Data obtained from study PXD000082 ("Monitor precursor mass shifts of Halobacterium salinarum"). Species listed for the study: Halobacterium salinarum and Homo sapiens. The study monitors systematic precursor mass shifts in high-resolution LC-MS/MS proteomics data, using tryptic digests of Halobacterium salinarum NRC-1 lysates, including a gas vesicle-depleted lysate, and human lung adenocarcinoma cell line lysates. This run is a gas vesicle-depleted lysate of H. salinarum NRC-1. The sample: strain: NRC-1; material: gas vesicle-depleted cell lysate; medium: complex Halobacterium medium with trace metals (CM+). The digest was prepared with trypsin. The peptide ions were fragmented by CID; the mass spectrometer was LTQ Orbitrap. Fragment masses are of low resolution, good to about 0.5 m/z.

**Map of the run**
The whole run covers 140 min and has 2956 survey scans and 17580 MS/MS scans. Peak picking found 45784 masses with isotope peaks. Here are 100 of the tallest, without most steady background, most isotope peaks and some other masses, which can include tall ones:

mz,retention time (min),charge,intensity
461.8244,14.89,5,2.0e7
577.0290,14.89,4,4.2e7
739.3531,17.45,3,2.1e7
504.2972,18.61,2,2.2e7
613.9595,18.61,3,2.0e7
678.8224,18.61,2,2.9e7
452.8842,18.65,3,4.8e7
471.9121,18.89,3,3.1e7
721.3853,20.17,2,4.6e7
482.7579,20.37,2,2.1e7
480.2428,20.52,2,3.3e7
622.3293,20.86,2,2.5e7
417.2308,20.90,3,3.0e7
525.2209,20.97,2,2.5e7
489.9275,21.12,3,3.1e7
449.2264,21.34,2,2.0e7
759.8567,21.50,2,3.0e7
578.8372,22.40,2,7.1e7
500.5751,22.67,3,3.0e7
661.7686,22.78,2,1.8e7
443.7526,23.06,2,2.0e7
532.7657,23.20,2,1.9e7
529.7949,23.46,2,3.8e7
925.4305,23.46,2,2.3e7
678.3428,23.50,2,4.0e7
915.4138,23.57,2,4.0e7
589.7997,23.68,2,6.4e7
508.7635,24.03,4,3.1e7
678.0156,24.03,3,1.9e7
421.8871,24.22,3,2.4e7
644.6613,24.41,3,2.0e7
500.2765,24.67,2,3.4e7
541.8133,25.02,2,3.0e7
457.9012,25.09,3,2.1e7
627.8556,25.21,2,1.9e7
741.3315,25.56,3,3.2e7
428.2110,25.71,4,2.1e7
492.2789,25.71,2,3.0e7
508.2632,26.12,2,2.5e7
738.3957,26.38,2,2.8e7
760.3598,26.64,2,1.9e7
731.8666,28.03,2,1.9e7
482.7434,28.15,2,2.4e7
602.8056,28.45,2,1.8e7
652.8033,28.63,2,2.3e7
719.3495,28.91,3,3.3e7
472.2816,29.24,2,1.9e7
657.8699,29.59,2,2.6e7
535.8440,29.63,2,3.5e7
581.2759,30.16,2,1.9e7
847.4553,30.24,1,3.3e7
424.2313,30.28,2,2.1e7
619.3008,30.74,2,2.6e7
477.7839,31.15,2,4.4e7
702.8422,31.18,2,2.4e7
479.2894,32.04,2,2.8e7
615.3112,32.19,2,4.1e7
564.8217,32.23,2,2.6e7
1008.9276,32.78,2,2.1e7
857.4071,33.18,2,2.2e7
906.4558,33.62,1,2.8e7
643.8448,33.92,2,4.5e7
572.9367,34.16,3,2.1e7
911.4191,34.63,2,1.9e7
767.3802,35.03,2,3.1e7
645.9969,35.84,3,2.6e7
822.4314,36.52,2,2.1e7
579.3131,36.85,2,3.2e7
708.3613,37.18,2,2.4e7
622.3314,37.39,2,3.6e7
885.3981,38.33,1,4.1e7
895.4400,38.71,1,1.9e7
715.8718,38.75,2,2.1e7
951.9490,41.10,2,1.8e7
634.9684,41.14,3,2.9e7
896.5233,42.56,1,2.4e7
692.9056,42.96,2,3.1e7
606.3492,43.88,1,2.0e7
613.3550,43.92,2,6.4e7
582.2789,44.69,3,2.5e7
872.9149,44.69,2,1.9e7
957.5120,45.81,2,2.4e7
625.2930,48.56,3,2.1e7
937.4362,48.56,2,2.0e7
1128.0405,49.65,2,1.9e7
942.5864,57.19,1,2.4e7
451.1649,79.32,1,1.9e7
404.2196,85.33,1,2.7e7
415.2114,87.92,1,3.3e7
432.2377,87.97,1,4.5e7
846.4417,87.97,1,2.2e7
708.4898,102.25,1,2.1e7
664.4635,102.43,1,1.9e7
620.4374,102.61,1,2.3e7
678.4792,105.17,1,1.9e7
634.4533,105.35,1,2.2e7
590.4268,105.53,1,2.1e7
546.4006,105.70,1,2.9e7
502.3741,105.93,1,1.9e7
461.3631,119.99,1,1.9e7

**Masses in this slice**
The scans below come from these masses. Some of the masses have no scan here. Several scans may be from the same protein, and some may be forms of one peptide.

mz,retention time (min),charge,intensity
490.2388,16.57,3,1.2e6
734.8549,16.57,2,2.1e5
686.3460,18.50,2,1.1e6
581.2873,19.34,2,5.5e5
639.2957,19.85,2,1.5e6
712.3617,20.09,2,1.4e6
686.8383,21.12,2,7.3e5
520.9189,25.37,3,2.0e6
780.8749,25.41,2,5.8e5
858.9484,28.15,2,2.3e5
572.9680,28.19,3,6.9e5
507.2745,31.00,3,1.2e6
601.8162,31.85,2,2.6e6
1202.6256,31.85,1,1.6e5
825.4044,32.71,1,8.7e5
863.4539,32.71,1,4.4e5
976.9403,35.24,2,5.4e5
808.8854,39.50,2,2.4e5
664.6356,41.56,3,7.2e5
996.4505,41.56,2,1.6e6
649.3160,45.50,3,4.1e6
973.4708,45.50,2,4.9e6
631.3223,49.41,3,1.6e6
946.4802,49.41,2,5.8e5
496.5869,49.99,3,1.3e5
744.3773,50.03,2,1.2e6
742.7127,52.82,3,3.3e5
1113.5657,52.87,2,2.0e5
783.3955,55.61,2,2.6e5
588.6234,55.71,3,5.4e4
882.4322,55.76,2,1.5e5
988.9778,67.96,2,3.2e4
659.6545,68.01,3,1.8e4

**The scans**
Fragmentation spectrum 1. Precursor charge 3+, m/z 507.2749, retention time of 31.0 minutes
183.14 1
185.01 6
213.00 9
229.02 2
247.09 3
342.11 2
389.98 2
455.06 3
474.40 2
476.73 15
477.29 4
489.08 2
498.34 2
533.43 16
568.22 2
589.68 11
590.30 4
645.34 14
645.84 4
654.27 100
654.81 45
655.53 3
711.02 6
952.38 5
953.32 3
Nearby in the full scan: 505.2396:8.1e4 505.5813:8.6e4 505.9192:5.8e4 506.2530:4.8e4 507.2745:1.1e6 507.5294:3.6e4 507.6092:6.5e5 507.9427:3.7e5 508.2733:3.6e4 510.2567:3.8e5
Fragment ions: 952.38 (y8); 476.73 (y8++); 533.43 (y9++ +L); 589.68 (y10++ +L); 654.27 (y11++ +E); 711.02 (y12++ +I); 213.00 (b2 +VI); 342.11 (b3 +E); 455.06 (b4 +L); 568.22 (b5 +L); 389.98 (b7++ +PI); 645.34 (y11-H2O++); 185.01 (a2); 953.32 (y8 isotope)
First choice: VIELLPIDEAHDR
Certainty: 0.99
Close rivals: none in contention

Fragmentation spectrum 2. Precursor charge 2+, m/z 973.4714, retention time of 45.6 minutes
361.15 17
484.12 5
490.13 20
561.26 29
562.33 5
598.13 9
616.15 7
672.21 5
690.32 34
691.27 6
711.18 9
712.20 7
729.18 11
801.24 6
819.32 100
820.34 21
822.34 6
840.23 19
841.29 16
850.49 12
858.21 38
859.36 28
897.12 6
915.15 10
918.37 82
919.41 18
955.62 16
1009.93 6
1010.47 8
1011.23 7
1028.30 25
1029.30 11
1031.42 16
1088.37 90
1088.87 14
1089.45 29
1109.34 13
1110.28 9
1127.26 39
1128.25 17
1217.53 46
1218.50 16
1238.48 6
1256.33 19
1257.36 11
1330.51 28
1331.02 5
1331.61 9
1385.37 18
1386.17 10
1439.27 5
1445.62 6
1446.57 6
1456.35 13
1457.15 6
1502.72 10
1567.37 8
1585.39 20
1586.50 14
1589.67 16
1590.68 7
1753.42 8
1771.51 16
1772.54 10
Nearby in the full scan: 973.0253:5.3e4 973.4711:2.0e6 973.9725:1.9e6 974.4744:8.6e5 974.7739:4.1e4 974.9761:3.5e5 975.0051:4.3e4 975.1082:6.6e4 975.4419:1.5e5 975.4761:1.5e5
Fragment ions: 361.15 (y3 +SVR); 490.13 (y4 +E); 561.26 (y5 +A); 690.32 (y6 +E); 819.32 (y7 +E); 918.37 (y8 +V); 1031.42 (y9 +L); 1088.37 (y10 +G); 1217.53 (y11 +E); 1330.51 (y12 +L); 1445.62 (y13 +D); 1502.72 (y14 +G); 1589.67 (y15 +S); 616.15 (b6); 729.18 (b7 +L); 858.21 (b8 +E); 915.15 (b9 +G); 1028.30 (b10 +L); 1127.26 (b11 +V); 1256.33 (b12 +E); 1385.37 (b13 +E); 1456.35 (b14 +A); 1585.39 (b15 +E); 1771.51 (b17 +SV); 672.21 (y6-H2O); 801.24 (y7-H2O); 850.49 (y16-H2O++); 484.12 (b5-NH3); 598.13 (b6-H2O); 711.18 (b7-H2O); 840.23 (b8-H2O); 897.12 (b9-H2O); 1010.47 (b10-H2O); 1109.34 (b11-H2O); 1238.48 (b12-H2O); 562.33 (y5 isotope); 691.27 (y6 isotope); 820.34 (y7 isotope); 919.41 (y8 isotope); 1029.30 (b10 isotope); 1110.28 (b11-H2O isotope); 1128.25 (b11 isotope); 1218.50 (y11 isotope); 1257.36 (b12 isotope); 1446.57 (y13 isotope); 1586.50 (b15 isotope); 1590.68 (y15 isotope); 1772.54 (b17 isotope)
First choice: LDQSGDLEGLVEEAESVR
Certainty: 0.99
Close rivals: none in contention

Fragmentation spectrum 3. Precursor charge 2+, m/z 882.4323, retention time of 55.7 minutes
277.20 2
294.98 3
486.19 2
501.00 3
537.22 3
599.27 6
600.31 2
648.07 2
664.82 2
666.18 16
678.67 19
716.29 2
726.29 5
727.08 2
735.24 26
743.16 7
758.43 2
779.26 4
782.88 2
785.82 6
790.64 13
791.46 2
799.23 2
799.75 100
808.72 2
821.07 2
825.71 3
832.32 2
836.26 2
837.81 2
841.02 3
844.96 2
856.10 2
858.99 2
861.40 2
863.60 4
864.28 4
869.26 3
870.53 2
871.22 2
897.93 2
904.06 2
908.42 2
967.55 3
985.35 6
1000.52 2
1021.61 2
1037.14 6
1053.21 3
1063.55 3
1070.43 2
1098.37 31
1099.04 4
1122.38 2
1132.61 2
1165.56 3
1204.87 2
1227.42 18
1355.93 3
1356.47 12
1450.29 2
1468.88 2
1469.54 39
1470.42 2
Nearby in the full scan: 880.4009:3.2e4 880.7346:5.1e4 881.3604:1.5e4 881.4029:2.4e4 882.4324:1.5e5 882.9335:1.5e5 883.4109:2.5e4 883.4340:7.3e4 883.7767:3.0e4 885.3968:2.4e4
Fragment ions: 294.98 (y2 +EF); 537.22 (y4 +EL); 666.18 (y5 +E); 779.26 (y6 +I); 1165.56 (y9 +KEE); 599.27 (b5); 985.35 (b8 +KEE); 1098.37 (b9 +I); 1227.42 (b10 +E); 1356.47 (b11 +E); 678.67 (b11++); 1469.54 (b12 +L); 735.24 (b12++); 799.75 (b13++ +E); 967.55 (b8-H2O); 790.64 (b13-H2O++); 600.31 (b5 isotope); 1470.42 (b12 isotope)
First choice: DLEQLKEEIEELEF
Certainty: 0.99
Close rivals: none in contention

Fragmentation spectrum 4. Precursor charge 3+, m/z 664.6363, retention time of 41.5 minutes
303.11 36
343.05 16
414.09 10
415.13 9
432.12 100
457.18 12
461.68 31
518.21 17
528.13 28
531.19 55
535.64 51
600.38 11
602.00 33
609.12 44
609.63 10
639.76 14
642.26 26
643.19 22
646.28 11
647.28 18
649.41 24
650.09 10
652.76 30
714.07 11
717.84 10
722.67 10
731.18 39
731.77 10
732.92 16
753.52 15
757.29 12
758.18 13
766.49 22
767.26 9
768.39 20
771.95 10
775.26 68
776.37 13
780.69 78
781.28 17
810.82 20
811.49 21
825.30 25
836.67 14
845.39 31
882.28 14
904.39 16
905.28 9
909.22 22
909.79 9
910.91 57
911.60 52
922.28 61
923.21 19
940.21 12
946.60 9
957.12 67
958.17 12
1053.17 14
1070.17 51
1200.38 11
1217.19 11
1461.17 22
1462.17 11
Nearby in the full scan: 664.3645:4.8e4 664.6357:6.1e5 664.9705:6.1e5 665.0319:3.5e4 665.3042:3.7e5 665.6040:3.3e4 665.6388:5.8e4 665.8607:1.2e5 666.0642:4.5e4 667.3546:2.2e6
Fragment ions: 303.11 (y2 +QR); 432.12 (y3 +E); 531.19 (y4 +V); 775.26 (y6 +DE); 922.28 (y7 +F); 461.68 (y7++); 518.21 (y8++ +L); 639.76 (y10++ +NE); 732.92 (y12++ +DA); 768.39 (y13++ +A); 825.30 (y14++ +N); 882.28 (y15++ +L); 343.05 (b3 +NDL); 457.18 (b4 +N); 528.13 (b5 +A); 714.07 (b7 +DA); 535.64 (b10++ +NEL); 609.12 (b11++ +F); 731.18 (b13++ +DE); 780.69 (b14++ +V); 845.39 (b15++ +E); 909.22 (b16++ +Q); 414.09 (y3-H2O); 642.26 (y5-H2O); 757.29 (y6-H2O); 904.39 (y7-H2O); 1200.38 (b11-NH3); 600.38 (b11-H2O++); 771.95 (b14-H2O++); 776.37 (y6 isotope); 923.21 (y7 isotope)
First choice: NDLNADANELFDEVEQR
Certainty: 0.99
Close rivals: none in contention

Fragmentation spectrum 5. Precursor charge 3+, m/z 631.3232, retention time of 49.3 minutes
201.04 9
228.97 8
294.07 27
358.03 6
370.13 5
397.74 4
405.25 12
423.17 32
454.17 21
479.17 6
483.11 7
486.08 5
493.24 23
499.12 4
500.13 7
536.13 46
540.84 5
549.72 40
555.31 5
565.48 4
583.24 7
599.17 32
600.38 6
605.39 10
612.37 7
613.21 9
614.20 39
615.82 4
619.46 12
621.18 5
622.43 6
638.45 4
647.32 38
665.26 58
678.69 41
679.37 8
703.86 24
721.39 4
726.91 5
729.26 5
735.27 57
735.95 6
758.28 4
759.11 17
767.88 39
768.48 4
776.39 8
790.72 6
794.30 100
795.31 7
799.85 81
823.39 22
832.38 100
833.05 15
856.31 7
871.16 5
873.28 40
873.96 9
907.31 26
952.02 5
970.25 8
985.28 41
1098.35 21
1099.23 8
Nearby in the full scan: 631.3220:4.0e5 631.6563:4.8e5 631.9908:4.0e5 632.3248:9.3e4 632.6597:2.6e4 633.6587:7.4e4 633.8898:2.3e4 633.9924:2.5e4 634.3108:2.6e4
Against scan 3, the neutral mass is about 128.10 Da heavier. The peaks in common include that scan's b5, b8, b9, b11++, b12++ and b13++. Moved by the same mass: scan 3's y2 to 423.17 (y3 here), y4 to 665.26 (y5 here), y5 to 794.30 (y6 here), y6 to 907.31 (y7 here).
Fragment ions: 294.07 (y2 +FK); 423.17 (y3 +E); 536.13 (y4 +L); 665.26 (y5 +E); 794.30 (y6 +E); 397.74 (y6++); 907.31 (y7 +I); 454.17 (y7++); 583.24 (y9++ +EE); 647.32 (y10++ +K); 703.86 (y11++ +L); 767.88 (y12++ +Q); 832.38 (y13++ +E); 228.97 (b2 +DL); 358.03 (b3 +E); 486.08 (b4 +Q); 599.17 (b5 +L); 856.31 (b7 +KE); 985.28 (b8 +E); 493.24 (b8++); 1098.35 (b9 +I); 549.72 (b9++); 614.20 (b10++ +E); 678.69 (b11++ +E); 735.27 (b12++ +L); 799.85 (b13++ +E); 873.28 (b14++ +F); 823.39 (y13-H2O++); 605.39 (b10-H2O++); 790.72 (b13-H2O++); 201.04 (a2); 795.31 (y6 isotope); 1099.23 (b9 isotope)
First choice: DLEQLKEEIEELEFK
Certainty: 0.99
Close rivals: none in contention

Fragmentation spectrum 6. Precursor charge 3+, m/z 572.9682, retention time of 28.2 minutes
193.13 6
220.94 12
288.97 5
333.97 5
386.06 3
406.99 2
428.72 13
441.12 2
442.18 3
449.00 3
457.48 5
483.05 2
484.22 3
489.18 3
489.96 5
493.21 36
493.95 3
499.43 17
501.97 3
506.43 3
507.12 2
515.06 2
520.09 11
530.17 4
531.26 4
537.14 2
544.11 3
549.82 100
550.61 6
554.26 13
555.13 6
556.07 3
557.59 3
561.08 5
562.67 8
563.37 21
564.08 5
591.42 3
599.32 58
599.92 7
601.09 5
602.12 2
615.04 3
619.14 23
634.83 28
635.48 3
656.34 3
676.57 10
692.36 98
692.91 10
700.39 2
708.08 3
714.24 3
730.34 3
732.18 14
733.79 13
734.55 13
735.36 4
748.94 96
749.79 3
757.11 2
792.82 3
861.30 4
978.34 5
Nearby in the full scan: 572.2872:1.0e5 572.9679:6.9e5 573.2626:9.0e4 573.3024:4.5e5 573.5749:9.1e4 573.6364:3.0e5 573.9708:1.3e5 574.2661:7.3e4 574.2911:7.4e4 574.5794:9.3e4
Fragment ions: 428.72 (y7++); 493.21 (y8++ +E); 549.82 (y9++ +I); 599.32 (y10++ +V); 634.83 (y11++ +A); 692.36 (y12++ +D); 748.94 (y13++ +L); 554.26 (y14+++ +Y); 220.94 (b2 +GY); 333.97 (b3 +L); 449.00 (b4 +D); 520.09 (b5 +A); 619.14 (b6 +V); 732.18 (b7 +I); 861.30 (b8 +E); 530.17 (b10++ +PT)
First choice: GYLDAVIEPTETRPR
Certainty: 0.99
Close rivals: none in contention

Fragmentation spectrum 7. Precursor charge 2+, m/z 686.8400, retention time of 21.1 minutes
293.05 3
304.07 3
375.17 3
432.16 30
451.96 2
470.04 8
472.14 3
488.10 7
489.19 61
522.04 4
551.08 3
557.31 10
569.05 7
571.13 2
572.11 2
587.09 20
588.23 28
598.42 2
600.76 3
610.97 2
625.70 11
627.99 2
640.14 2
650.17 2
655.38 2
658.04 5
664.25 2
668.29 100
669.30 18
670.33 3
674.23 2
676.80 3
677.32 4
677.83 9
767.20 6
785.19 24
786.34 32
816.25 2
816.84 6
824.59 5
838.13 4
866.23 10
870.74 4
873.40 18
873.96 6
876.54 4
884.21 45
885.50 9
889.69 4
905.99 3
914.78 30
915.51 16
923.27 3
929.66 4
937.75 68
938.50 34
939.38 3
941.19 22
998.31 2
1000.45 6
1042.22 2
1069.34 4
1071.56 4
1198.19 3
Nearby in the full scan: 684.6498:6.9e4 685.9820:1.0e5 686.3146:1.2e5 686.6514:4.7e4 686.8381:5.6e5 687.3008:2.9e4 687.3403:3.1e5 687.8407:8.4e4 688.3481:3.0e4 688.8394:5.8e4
Fragment ions: 304.07 (y2 +ER); 375.17 (y3 +A); 432.16 (y4 +G); 489.19 (y5 +G); 588.23 (y6 +V); 786.34 (y8 +VV); 885.50 (y9 +V); 1000.45 (y10 +D); 1071.56 (y11 +A); 600.76 (y12++ +E); 488.10 (b5); 587.09 (b6 +V); 785.19 (b8 +VV); 884.21 (b9 +V); 998.31 (b11 +GG); 1069.34 (b12 +A); 472.14 (y5-NH3); 571.13 (y6-NH3); 470.04 (b5-H2O); 569.05 (b6-H2O); 668.29 (b7-H2O); 767.20 (b8-H2O); 866.23 (b9-H2O); 923.27 (b10-H2O); 677.83 (precursor-H2O++)
First choice: N(+0.98)GEADVVVVGGAER
Certainty: 0.99
Close rivals: none in contention

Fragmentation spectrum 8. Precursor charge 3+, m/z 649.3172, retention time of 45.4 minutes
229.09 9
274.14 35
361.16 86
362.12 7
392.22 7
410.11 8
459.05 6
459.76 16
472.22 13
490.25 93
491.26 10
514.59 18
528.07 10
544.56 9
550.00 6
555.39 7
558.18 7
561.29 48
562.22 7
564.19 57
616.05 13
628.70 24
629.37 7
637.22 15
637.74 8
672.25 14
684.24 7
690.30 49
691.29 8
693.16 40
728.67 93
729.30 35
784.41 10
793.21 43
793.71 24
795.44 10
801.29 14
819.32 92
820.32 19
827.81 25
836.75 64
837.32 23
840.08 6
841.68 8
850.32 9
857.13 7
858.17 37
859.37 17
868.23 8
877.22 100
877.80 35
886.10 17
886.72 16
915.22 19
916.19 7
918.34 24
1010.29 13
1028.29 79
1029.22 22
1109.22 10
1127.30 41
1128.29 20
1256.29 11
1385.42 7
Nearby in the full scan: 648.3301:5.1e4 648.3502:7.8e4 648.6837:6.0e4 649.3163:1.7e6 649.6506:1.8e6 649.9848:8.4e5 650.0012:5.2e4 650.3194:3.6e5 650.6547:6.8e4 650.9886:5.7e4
The same neutral mass as scan 2, in a different charge state and at about the same time. Recurring here: scan 2's b9, b10, y3, y4, y5, y6, y7 and y8.
Fragment ions: 274.14 (y2 +VR); 361.16 (y3 +S); 490.25 (y4 +E); 561.29 (y5 +A); 690.30 (y6 +E); 819.32 (y7 +E); 410.11 (y7++); 918.34 (y8 +V); 459.76 (y8++); 544.56 (y10++ +GL); 795.44 (y15++); 229.09 (b2 +LD); 729.30 (b7); 915.22 (b9 +EG); 1028.29 (b10 +L); 514.59 (b10++); 564.19 (b11++ +V); 628.70 (b12++ +E); 693.16 (b13++ +E); 728.67 (b14++ +A); 793.21 (b15++ +E); 836.75 (b16++ +S); 886.72 (b17++ +V); 472.22 (y4-H2O); 672.25 (y6-H2O); 801.29 (y7-H2O); 850.32 (y16-H2O++); 555.39 (b11-H2O++); 684.24 (b13-H2O++); 784.41 (b15-H2O++); 827.81 (b16-H2O++); 362.12 (y3 isotope); 491.26 (y4 isotope); 562.22 (y5 isotope); 691.29 (y6 isotope); 820.32 (y7 isotope); 916.19 (b9 isotope); 1029.22 (b10 isotope)
First choice: LDQSGDLEGLVEEAESVR
Certainty: 0.99
Close rivals: none in contention

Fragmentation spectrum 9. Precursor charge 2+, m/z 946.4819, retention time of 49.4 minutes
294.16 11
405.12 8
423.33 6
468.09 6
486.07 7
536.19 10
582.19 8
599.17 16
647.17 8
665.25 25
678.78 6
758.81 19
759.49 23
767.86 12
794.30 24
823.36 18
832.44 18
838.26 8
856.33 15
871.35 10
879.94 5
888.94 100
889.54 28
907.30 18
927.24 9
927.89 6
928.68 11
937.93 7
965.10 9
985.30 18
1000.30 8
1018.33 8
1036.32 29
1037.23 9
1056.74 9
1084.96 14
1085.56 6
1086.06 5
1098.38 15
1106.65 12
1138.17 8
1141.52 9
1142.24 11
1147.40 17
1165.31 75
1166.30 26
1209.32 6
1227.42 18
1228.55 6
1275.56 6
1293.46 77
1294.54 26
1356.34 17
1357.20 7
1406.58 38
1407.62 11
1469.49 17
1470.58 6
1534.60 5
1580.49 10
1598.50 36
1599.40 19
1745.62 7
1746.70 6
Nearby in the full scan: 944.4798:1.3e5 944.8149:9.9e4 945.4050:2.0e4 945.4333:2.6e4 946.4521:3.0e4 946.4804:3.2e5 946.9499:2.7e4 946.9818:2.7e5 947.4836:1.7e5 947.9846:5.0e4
Same neutral mass as scan 5, in a different charge state and at about the same time. Shared peaks include that scan's b11++, y2, y4, y5, y6, y7, y12++ and y13++.
Fragment ions: 294.16 (y2 +FK); 536.19 (y4 +LE); 665.25 (y5 +E); 794.30 (y6 +E); 907.30 (y7 +I); 1036.32 (y8 +E); 1165.31 (y9 +E); 1293.46 (y10 +K); 1406.58 (y11 +L); 1534.60 (y12 +Q); 767.86 (y12++); 832.44 (y13++ +E); 888.94 (y14++ +L); 486.07 (b4); 599.17 (b5 +L); 856.33 (b7 +KE); 985.30 (b8 +E); 1098.38 (b9 +I); 1227.42 (b10 +E); 1356.34 (b11 +E); 678.78 (b11++); 1469.49 (b12 +L); 1598.50 (b13 +E); 1745.62 (b14 +F); 405.12 (y3-H2O); 1018.33 (y8-H2O); 1147.40 (y9-H2O); 1275.56 (y10-H2O); 758.81 (y12-H2O++); 823.36 (y13-H2O++); 879.94 (y14-H2O++); 468.09 (b4-H2O); 582.19 (b5-NH3); 838.26 (b7-H2O); 1209.32 (b10-H2O); 647.17 (y5-H2O or y10++); 1037.23 (y8 isotope); 1166.30 (y9 isotope); 1228.55 (b10 isotope); 1294.54 (y10 isotope); 1357.20 (b11 isotope); 1407.62 (y11 isotope); 1470.58 (b12 isotope); 1599.40 (b13 isotope); 1746.70 (b14 isotope)
First choice: DLEQLKEEIEELEFK
Certainty: 0.99
Close rivals: none in contention

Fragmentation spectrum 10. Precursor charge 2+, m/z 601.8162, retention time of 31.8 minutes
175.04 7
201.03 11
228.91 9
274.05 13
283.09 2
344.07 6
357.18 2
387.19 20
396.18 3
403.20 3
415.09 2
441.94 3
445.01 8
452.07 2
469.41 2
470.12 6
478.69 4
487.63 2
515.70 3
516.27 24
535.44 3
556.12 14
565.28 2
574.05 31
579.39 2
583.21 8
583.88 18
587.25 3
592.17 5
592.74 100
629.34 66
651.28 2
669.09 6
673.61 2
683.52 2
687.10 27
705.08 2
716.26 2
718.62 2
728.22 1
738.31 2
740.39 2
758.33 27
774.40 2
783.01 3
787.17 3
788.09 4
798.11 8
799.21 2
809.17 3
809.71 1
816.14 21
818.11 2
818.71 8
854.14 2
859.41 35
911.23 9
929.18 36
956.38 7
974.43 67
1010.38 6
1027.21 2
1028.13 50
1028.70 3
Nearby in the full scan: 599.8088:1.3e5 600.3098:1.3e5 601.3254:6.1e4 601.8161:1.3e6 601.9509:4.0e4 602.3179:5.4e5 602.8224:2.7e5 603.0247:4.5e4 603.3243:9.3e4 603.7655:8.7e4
Fragment ions: 175.04 (y1 +R); 274.05 (y2 +V); 387.19 (y3 +I); 516.27 (y4 +E); 629.34 (y5 +I); 758.33 (y6 +E); 859.41 (y7 +T); 974.43 (y8 +D); 228.91 (b2 +DL); 344.07 (b3 +D); 445.01 (b4 +T); 574.05 (b5 +E); 687.10 (b6 +I); 816.14 (b7 +E); 929.18 (b8 +I); 1028.13 (b9 +V); 956.38 (y8-H2O); 556.12 (b5-H2O); 669.09 (b6-H2O); 798.11 (b7-H2O); 911.23 (b8-H2O); 1010.38 (b9-H2O); 201.03 (a2); 592.74 (precursor-H2O++); 799.21 (b7-H2O isotope)
First choice: DLDTEIEIVR
Certainty: 0.99
Close rivals: none in contention

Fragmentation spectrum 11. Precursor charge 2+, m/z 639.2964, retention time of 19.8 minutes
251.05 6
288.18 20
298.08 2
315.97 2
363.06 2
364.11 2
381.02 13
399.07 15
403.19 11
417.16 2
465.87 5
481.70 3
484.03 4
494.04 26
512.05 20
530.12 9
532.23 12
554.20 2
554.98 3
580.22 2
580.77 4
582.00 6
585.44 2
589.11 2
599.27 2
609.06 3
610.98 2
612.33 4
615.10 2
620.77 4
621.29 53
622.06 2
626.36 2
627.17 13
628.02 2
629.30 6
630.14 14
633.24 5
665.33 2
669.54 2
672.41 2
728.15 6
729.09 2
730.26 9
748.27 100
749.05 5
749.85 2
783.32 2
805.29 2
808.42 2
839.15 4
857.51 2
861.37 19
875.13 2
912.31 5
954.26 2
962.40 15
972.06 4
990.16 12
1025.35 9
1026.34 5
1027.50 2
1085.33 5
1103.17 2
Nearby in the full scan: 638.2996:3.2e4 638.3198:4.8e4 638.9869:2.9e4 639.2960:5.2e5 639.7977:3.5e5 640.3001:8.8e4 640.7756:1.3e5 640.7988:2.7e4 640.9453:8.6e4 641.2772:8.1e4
Fragment ions: 288.18 (y2 +LR); 403.19 (y3 +D); 532.23 (y4 +E); 633.24 (y5 +T); 748.27 (y6 +D); 861.37 (y7 +L); 962.40 (y8 +T); 481.70 (y8++); 530.12 (b5); 730.26 (y6-H2O); 298.08 (b3-H2O); 399.07 (b4-H2O); 512.05 (b5-H2O); 627.17 (b6-H2O); 728.15 (b7-H2O); 1085.33 (b10-H2O); 630.14 (precursor-H2O++); 628.02 (b6-H2O isotope); 729.09 (b7-H2O isotope)
First choice: EGETLDTEDLR
Certainty: 0.99
Close rivals: none in contention

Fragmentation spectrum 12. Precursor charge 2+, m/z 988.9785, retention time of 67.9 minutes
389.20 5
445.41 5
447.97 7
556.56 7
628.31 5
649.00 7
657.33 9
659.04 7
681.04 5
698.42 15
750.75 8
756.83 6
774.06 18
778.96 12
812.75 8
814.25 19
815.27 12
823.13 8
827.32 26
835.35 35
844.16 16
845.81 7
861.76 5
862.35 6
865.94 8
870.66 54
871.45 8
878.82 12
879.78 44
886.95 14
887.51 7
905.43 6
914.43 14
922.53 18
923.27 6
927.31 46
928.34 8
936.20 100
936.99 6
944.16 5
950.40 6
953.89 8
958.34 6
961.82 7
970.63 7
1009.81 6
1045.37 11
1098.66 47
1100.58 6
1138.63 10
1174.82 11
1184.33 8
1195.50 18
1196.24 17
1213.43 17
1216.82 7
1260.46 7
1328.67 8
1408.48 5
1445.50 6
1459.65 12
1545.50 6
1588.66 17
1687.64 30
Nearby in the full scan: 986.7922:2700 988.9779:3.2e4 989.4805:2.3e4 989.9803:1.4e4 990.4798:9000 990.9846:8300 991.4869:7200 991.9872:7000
Fragment ions: 389.20 (y4); 698.42 (b6); 827.32 (b7 +E); 914.43 (b8 +S); 1098.66 (b10 +AI); 1213.43 (b11 +D); 1328.67 (b12 +D); 1459.65 (b13 +M); 1588.66 (b14 +E); 1687.64 (b15 +V); 936.20 (b17++ +AL); 862.35 (y8-NH3); 1045.37 (y10-H2O); 1195.50 (b11-H2O); 835.35 (b15-H2O++); 879.78 (b16++ or y8)
First choice: GLREEIESAIDDMEVALS
Certainty: 0.99
Close rivals: none in contention

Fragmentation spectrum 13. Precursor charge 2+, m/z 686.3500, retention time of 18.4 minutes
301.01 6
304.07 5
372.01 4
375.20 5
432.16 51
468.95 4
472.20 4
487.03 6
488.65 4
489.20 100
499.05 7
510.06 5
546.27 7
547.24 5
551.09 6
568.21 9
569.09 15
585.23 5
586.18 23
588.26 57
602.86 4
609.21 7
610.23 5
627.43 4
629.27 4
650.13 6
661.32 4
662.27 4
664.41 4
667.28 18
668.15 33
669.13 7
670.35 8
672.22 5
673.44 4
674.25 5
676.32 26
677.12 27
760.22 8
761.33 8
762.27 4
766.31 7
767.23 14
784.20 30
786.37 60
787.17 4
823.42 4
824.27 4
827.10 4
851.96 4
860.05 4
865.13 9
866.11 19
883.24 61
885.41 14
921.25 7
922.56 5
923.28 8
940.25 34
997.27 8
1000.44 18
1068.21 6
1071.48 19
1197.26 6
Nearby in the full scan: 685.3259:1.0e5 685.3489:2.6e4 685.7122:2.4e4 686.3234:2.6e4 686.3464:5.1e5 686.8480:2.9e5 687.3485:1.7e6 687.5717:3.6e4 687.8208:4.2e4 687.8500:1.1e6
Compared with scan 7, this peptide measures about 0.98 Da lighter. Shared peaks include that scan's y3, y4, y5, y6, y8, y9, y10 and y11.
Fragment ions: 304.07 (y2 +ER); 375.20 (y3 +A); 432.16 (y4 +G); 489.20 (y5 +G); 588.26 (y6 +V); 786.37 (y8 +VV); 885.41 (y9 +V); 1000.44 (y10 +D); 1071.48 (y11 +A); 629.27 (y13++ +GE); 301.01 (b3 +NGE); 372.01 (b4 +A); 487.03 (b5 +D); 586.18 (b6 +V); 784.20 (b8 +VV); 883.24 (b9 +V); 940.25 (b10 +G); 997.27 (b11 +G); 472.20 (y5-NH3); 670.35 (y7-NH3); 568.21 (b6-H2O); 569.09 (b6-NH3); 667.28 (b7-H2O); 668.15 (b7-NH3); 766.31 (b8-H2O); 767.23 (b8-NH3); 923.28 (b10-NH3); 677.12 (precursor-H2O++); 669.13 (b7-NH3 isotope)
First choice: NGEADVVVVGGAER
Certainty: 0.99
Close rivals: none in contention

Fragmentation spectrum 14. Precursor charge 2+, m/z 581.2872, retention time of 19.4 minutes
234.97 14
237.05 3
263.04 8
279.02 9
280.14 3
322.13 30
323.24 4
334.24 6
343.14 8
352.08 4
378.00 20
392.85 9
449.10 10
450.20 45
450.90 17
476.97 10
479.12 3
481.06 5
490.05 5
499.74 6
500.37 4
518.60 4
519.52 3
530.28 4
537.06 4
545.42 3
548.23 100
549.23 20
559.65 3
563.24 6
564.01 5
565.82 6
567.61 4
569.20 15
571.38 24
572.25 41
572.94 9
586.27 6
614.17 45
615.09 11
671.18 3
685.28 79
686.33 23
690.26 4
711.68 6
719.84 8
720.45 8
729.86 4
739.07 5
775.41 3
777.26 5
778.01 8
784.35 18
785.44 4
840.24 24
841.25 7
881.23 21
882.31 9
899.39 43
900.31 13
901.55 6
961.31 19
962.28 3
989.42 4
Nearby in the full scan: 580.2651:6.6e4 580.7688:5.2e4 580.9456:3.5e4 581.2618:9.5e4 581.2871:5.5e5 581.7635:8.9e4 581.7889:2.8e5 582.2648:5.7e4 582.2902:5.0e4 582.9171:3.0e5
Fragment ions: 322.13 (y2 +FR); 548.23 (y4 +PE); 685.28 (y5 +H); 343.14 (y5++); 784.35 (y6 +V); 392.85 (y6++); 899.39 (y7 +D); 450.20 (y7++); 499.74 (y8++ +V); 263.04 (b2 +YV); 378.00 (b3 +D); 614.17 (b5 +VH); 840.24 (b7 +PE); 530.28 (y4-H2O); 234.97 (a2); 572.25 (precursor-H2O++); 549.23 (y4 isotope); 615.09 (b5 isotope); 686.33 (y5 isotope); 785.44 (y6 isotope); 841.25 (b7 isotope); 900.31 (y7 isotope)
First choice: YVDVHPEFR
Certainty: 0.99
Close rivals: none in contention

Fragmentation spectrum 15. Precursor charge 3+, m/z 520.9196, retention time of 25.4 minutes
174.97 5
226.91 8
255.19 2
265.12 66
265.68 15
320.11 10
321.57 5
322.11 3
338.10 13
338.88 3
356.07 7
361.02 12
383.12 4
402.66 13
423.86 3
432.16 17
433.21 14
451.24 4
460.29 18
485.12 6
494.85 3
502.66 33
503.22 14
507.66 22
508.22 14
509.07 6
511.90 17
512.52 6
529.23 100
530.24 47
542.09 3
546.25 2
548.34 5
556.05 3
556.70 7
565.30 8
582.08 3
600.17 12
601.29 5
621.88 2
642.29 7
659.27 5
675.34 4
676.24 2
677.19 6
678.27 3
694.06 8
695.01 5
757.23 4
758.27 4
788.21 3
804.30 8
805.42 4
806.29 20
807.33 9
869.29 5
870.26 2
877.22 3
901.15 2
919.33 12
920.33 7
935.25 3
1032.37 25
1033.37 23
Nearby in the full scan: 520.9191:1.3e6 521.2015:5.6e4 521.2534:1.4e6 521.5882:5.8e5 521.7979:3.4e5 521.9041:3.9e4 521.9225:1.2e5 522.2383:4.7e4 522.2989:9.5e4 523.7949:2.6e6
Fragment ions: 174.97 (y1 +R); 361.02 (y2 +W); 432.16 (y3 +A); 529.23 (y4 +P); 265.12 (y4++); 642.29 (y5 +L); 320.11 (b2 +YR); 546.25 (b4 +PE); 675.34 (b5 +E); 338.10 (b5++); 804.30 (b6 +E); 402.66 (b6++); 919.33 (b7 +D); 460.29 (b7++); 1032.37 (b8 +L); 565.30 (b9++ +P); 694.06 (b11++ +AW); 507.66 (b8-H2O++); 530.24 (y4 isotope); 805.42 (b6 isotope); 920.33 (b7 isotope)
First choice: YRPEEEDLPAWR
Certainty: 0.99
Close rivals: none in contention

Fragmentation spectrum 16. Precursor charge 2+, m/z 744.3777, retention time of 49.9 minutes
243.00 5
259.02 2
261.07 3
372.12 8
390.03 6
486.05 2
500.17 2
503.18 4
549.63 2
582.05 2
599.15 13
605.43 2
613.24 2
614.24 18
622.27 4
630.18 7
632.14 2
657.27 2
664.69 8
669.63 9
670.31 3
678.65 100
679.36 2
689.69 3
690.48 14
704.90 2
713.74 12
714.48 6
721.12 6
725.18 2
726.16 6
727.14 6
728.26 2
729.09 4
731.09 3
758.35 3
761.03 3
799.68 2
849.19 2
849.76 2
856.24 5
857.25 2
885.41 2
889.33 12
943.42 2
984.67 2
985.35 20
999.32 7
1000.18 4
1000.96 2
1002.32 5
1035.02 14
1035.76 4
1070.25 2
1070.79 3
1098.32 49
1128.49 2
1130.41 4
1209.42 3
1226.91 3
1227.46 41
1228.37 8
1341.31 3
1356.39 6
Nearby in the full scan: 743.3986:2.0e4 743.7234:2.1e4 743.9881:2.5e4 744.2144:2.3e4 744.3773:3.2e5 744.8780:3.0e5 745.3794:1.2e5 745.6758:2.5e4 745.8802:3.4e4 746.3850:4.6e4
Against scan 3, this peptide measures about 276.11 Da lighter. The peaks in common include scan 3's b5, b8, b9, b10, b11 and b11++. Moved by the same mass: that scan's y4 to 261.07 (y2 here), y5 to 390.03 (y3 here), y6 to 503.18 (y4 here), y9 to 889.33 (y7 here).
Fragment ions: 261.07 (y2 +EL); 390.03 (y3 +E); 503.18 (y4 +I); 632.14 (y5 +E); 889.33 (y7 +KE); 1002.32 (y8 +L); 1130.41 (y9 +Q); 630.18 (y10++ +E); 486.05 (b4); 599.15 (b5 +L); 856.24 (b7 +KE); 985.35 (b8 +E); 1098.32 (b9 +I); 1227.46 (b10 +E); 1356.39 (b11 +E); 678.65 (b11++); 243.00 (y2-H2O); 582.05 (b5-NH3); 1209.42 (b10-H2O); 669.63 (b11-H2O++); 614.24 (b10++ or y5-H2O); 857.25 (b7 isotope); 1228.37 (b10 isotope)
First choice: DLEQLKEEIEEL
Certainty: 0.99
Close rivals: none in contention

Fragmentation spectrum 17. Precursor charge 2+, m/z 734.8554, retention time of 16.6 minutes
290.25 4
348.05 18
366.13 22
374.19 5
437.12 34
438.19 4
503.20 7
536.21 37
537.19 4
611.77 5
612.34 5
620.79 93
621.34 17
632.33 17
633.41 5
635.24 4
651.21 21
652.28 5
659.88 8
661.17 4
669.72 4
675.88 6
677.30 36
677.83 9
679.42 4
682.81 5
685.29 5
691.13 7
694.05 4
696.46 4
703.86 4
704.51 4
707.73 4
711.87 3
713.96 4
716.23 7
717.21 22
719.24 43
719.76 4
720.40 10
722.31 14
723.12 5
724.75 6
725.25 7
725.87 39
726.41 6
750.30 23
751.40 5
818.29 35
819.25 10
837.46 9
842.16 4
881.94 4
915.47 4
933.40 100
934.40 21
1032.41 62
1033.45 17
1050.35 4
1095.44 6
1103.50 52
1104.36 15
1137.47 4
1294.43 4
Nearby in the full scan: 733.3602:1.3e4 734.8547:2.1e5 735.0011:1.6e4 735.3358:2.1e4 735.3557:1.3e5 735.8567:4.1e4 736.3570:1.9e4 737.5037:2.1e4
Fragment ions: 374.19 (y3 +QAR); 503.20 (y4 +E); 632.33 (y5 +E); 719.24 (y6 +S); 818.29 (y7 +V); 933.40 (y8 +D); 1032.41 (y9 +V); 1103.50 (y10 +A); 620.79 (y11++ +H); 677.30 (y12++ +L); 366.13 (b3 +DLH); 437.12 (b4 +A); 536.21 (b5 +V); 651.21 (b6 +D); 750.30 (b7 +V); 837.46 (b8 +S); 1095.44 (b10 +EE); 1294.43 (b12 +QA); 348.05 (b3-H2O); 722.31 (a7); 725.87 (precursor-H2O++); 438.19 (b4 isotope); 537.19 (b5 isotope); 633.41 (y5 isotope); 652.28 (b6 isotope); 751.40 (b7 isotope); 819.25 (y7 isotope); 934.40 (y8 isotope); 1033.45 (y9 isotope); 1104.36 (y10 isotope)
First choice: DLHAVDVSEEQAR
Certainty: 0.99
Close rivals: none in contention

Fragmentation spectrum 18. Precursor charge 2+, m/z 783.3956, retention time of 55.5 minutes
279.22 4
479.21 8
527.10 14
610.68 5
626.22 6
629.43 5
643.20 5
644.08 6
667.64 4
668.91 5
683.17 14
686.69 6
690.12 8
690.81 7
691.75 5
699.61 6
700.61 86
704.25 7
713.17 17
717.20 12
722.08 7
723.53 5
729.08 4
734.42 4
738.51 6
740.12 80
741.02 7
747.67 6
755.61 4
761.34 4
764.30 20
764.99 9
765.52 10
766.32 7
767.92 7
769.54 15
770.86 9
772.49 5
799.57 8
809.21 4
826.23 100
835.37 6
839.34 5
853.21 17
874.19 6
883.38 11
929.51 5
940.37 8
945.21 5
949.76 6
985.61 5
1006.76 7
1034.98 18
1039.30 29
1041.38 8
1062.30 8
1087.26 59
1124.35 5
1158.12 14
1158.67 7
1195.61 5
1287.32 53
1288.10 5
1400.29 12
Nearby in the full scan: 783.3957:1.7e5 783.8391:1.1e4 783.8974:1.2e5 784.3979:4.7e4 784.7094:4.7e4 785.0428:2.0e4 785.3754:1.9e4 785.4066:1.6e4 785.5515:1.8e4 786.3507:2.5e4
Fragment ions: 479.21 (y4); 626.22 (y5 +F); 683.17 (y6 +G); 740.12 (y7 +G); 853.21 (y8 +L); 1039.30 (y10 +DA); 527.10 (b5); 713.17 (b7 +DA); 826.23 (b8 +L); 883.38 (b9 +G); 940.37 (b10 +G); 1087.26 (b11 +F); 1287.32 (b13 +AE); 1400.29 (b14 +I); 722.08 (y7-H2O); 835.37 (y8-H2O); 809.21 (b8-NH3); 741.02 (y7 isotope)
First choice: IQEGVDALGGFAEIF
Certainty: 0.99
Close rivals: none in contention

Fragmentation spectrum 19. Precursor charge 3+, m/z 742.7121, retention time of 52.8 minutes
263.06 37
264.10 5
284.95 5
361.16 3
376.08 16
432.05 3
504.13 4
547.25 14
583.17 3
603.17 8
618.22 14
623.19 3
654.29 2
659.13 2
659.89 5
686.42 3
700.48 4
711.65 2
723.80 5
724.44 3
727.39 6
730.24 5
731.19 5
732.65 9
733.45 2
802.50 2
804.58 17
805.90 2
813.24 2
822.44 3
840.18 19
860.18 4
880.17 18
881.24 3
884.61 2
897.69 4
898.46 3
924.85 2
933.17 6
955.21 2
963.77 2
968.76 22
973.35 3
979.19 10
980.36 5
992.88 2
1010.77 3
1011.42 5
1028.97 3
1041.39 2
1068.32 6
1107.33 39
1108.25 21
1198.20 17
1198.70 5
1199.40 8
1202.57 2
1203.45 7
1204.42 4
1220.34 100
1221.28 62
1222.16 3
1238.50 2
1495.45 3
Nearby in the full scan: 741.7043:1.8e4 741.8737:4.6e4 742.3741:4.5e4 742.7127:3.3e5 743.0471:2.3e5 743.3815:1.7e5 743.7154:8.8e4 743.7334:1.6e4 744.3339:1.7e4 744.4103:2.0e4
Fragment ions: 361.16 (y3 +ADR); 432.05 (y4 +A); 547.25 (y5 +D); 618.22 (y6 +A); 802.50 (y8 +AI); 822.44 (y17++); 583.17 (b6); 654.29 (b7 +A); 1011.42 (b10 +DEI); 1068.32 (b11 +G); 1238.50 (b13 +GL); 804.58 (b17++); 840.18 (b18++ +A); 968.76 (b21++ +DAA)
First choice: AVEIGLADEIGGLDAAIADAADR
Certainty: 0.99
Close rivals: none in contention

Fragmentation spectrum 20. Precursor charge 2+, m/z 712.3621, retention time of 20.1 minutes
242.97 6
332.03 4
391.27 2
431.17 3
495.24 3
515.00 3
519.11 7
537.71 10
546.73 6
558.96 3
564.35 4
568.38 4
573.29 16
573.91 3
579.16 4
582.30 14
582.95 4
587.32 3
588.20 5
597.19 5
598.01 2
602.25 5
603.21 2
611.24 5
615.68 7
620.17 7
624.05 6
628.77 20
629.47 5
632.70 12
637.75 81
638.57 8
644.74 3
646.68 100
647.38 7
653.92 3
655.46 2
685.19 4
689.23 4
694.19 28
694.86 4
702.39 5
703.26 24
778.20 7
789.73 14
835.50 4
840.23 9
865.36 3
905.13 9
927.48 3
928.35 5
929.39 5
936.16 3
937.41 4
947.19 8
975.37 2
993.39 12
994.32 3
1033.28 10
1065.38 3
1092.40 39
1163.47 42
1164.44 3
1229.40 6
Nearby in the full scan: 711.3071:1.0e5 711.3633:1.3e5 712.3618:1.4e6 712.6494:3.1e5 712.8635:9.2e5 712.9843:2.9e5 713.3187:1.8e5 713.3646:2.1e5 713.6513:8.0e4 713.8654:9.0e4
Fragment ions: 332.03 (y3 +AEL); 431.17 (y4 +V); 905.13 (y9); 1033.28 (y11 +GA); 519.11 (b6); 620.17 (b7 +T); 778.20 (b9 +GT); 865.36 (b10 +S); 993.39 (b11 +Q); 1092.40 (b12 +V); 1163.47 (b13 +A); 582.30 (b13++); 646.68 (b14++ +E); 242.97 (y2-H2O); 602.25 (b7-H2O); 975.37 (b11-H2O); 537.71 (b12-H2O++); 573.29 (b13-H2O++); 637.75 (b14-H2O++); 703.26 (precursor-H2O++); 603.21 (b7-H2O isotope); 994.32 (b11 isotope); 1164.44 (b13 isotope)
First choice: GHPVGATGTSQVAEL
Certainty: 0.99
Close rivals: none in contention

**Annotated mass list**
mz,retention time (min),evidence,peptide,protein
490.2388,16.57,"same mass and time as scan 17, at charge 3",DLHAVDVSEEQAR,oxdhA2
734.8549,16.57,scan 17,DLHAVDVSEEQAR,oxdhA2
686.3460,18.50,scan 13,NGEADVVVVGGAER,acaB1
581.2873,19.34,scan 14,YVDVHPEFR,gvpN11
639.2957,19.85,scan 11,EGETLDTEDLR,Phosphoserine phosphatase (Q9HS58)
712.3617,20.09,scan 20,GHPVGATGTSQVAEL,acaB1
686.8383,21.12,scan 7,N(+0.98)GEADVVVVGGAER,acaB1
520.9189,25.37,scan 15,YRPEEEDLPAWR,oxdhA2
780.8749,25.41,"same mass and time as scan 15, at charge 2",YRPEEEDLPAWR,oxdhA2
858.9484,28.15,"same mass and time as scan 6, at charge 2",GYLDAVIEPTETRPR,mmdA
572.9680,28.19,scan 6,GYLDAVIEPTETRPR,mmdA
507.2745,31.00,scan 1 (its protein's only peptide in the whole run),VIELLPIDEAHDR,Uncharacterized protein (Q9HSU4) (rests on one peptide)
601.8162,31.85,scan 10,DLDTEIEIVR,gvpN11
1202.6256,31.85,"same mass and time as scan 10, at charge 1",DLDTEIEIVR,gvpN11
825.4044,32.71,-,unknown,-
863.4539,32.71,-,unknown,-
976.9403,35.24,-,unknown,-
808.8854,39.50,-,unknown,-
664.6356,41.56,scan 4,NDLNADANELFDEVEQR,Phosphoserine phosphatase (Q9HS58)
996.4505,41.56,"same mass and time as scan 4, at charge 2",NDLNADANELFDEVEQR,Phosphoserine phosphatase (Q9HS58)
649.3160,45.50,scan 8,LDQSGDLEGLVEEAESVR,Phosphoserine phosphatase (Q9HS58)
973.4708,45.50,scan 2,LDQSGDLEGLVEEAESVR,Phosphoserine phosphatase (Q9HS58)
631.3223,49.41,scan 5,DLEQLKEEIEELEFK,Phosphoserine phosphatase (Q9HS58)
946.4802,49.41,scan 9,DLEQLKEEIEELEFK,Phosphoserine phosphatase (Q9HS58)
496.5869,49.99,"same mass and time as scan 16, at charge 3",DLEQLKEEIEEL,Phosphoserine phosphatase (Q9HS58)
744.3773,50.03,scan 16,DLEQLKEEIEEL,Phosphoserine phosphatase (Q9HS58)
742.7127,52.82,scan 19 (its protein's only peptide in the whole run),AVEIGLADEIGGLDAAIADAADR,edp (rests on one peptide)
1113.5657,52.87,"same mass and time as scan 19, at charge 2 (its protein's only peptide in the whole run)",AVEIGLADEIGGLDAAIADAADR,edp (rests on one peptide)
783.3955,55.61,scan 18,IQEGVDALGGFAEIF,mmdA
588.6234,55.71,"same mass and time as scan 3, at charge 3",DLEQLKEEIEELEF,Phosphoserine phosphatase (Q9HS58)
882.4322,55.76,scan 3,DLEQLKEEIEELEF,Phosphoserine phosphatase (Q9HS58)
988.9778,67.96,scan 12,GLREEIESAIDDMEVALS,gvpN11
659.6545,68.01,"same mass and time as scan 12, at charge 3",GLREEIESAIDDMEVALS,gvpN11

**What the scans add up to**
- Scans 2, 3, 4, 5, 8, 9, 11 and 16: 6 peptides of Phosphoserine phosphatase (VNG_0394C, Q9HS58). These scans cover residues 91-107, 118-132, 164-181 and 282-292 of its 300 residues.
- Scans 6 and 18: 2 peptides of Methylmalonyl-CoA decarboxylase, subunit alpha (mmdA, Q9HPQ0). These scans cover residues 135-149 and 477-491 of its 516 residues.
- Scans 7, 13 and 20: 2 peptides of 3-ketoacyl-CoA thiolase (acaB1, Q9HRI8). These scans cover residues 100-113 and 333-347 of its 395 residues.
- Scans 10, 12 and 14: 3 peptides of Gas vesicle ATPase GvpN1 (gvpN11, Q9HI16). These scans cover residues 208-216, 249-258 and 330-347 of its 347 residues.
- Scans 15 and 17: 2 peptides of Probable branched-chain amino acid dehydrogenaseE1 component alpha subunit (oxdhA2, A0A510N7Z6). These scans cover residues 9-21 and 252-263 of its 348 residues.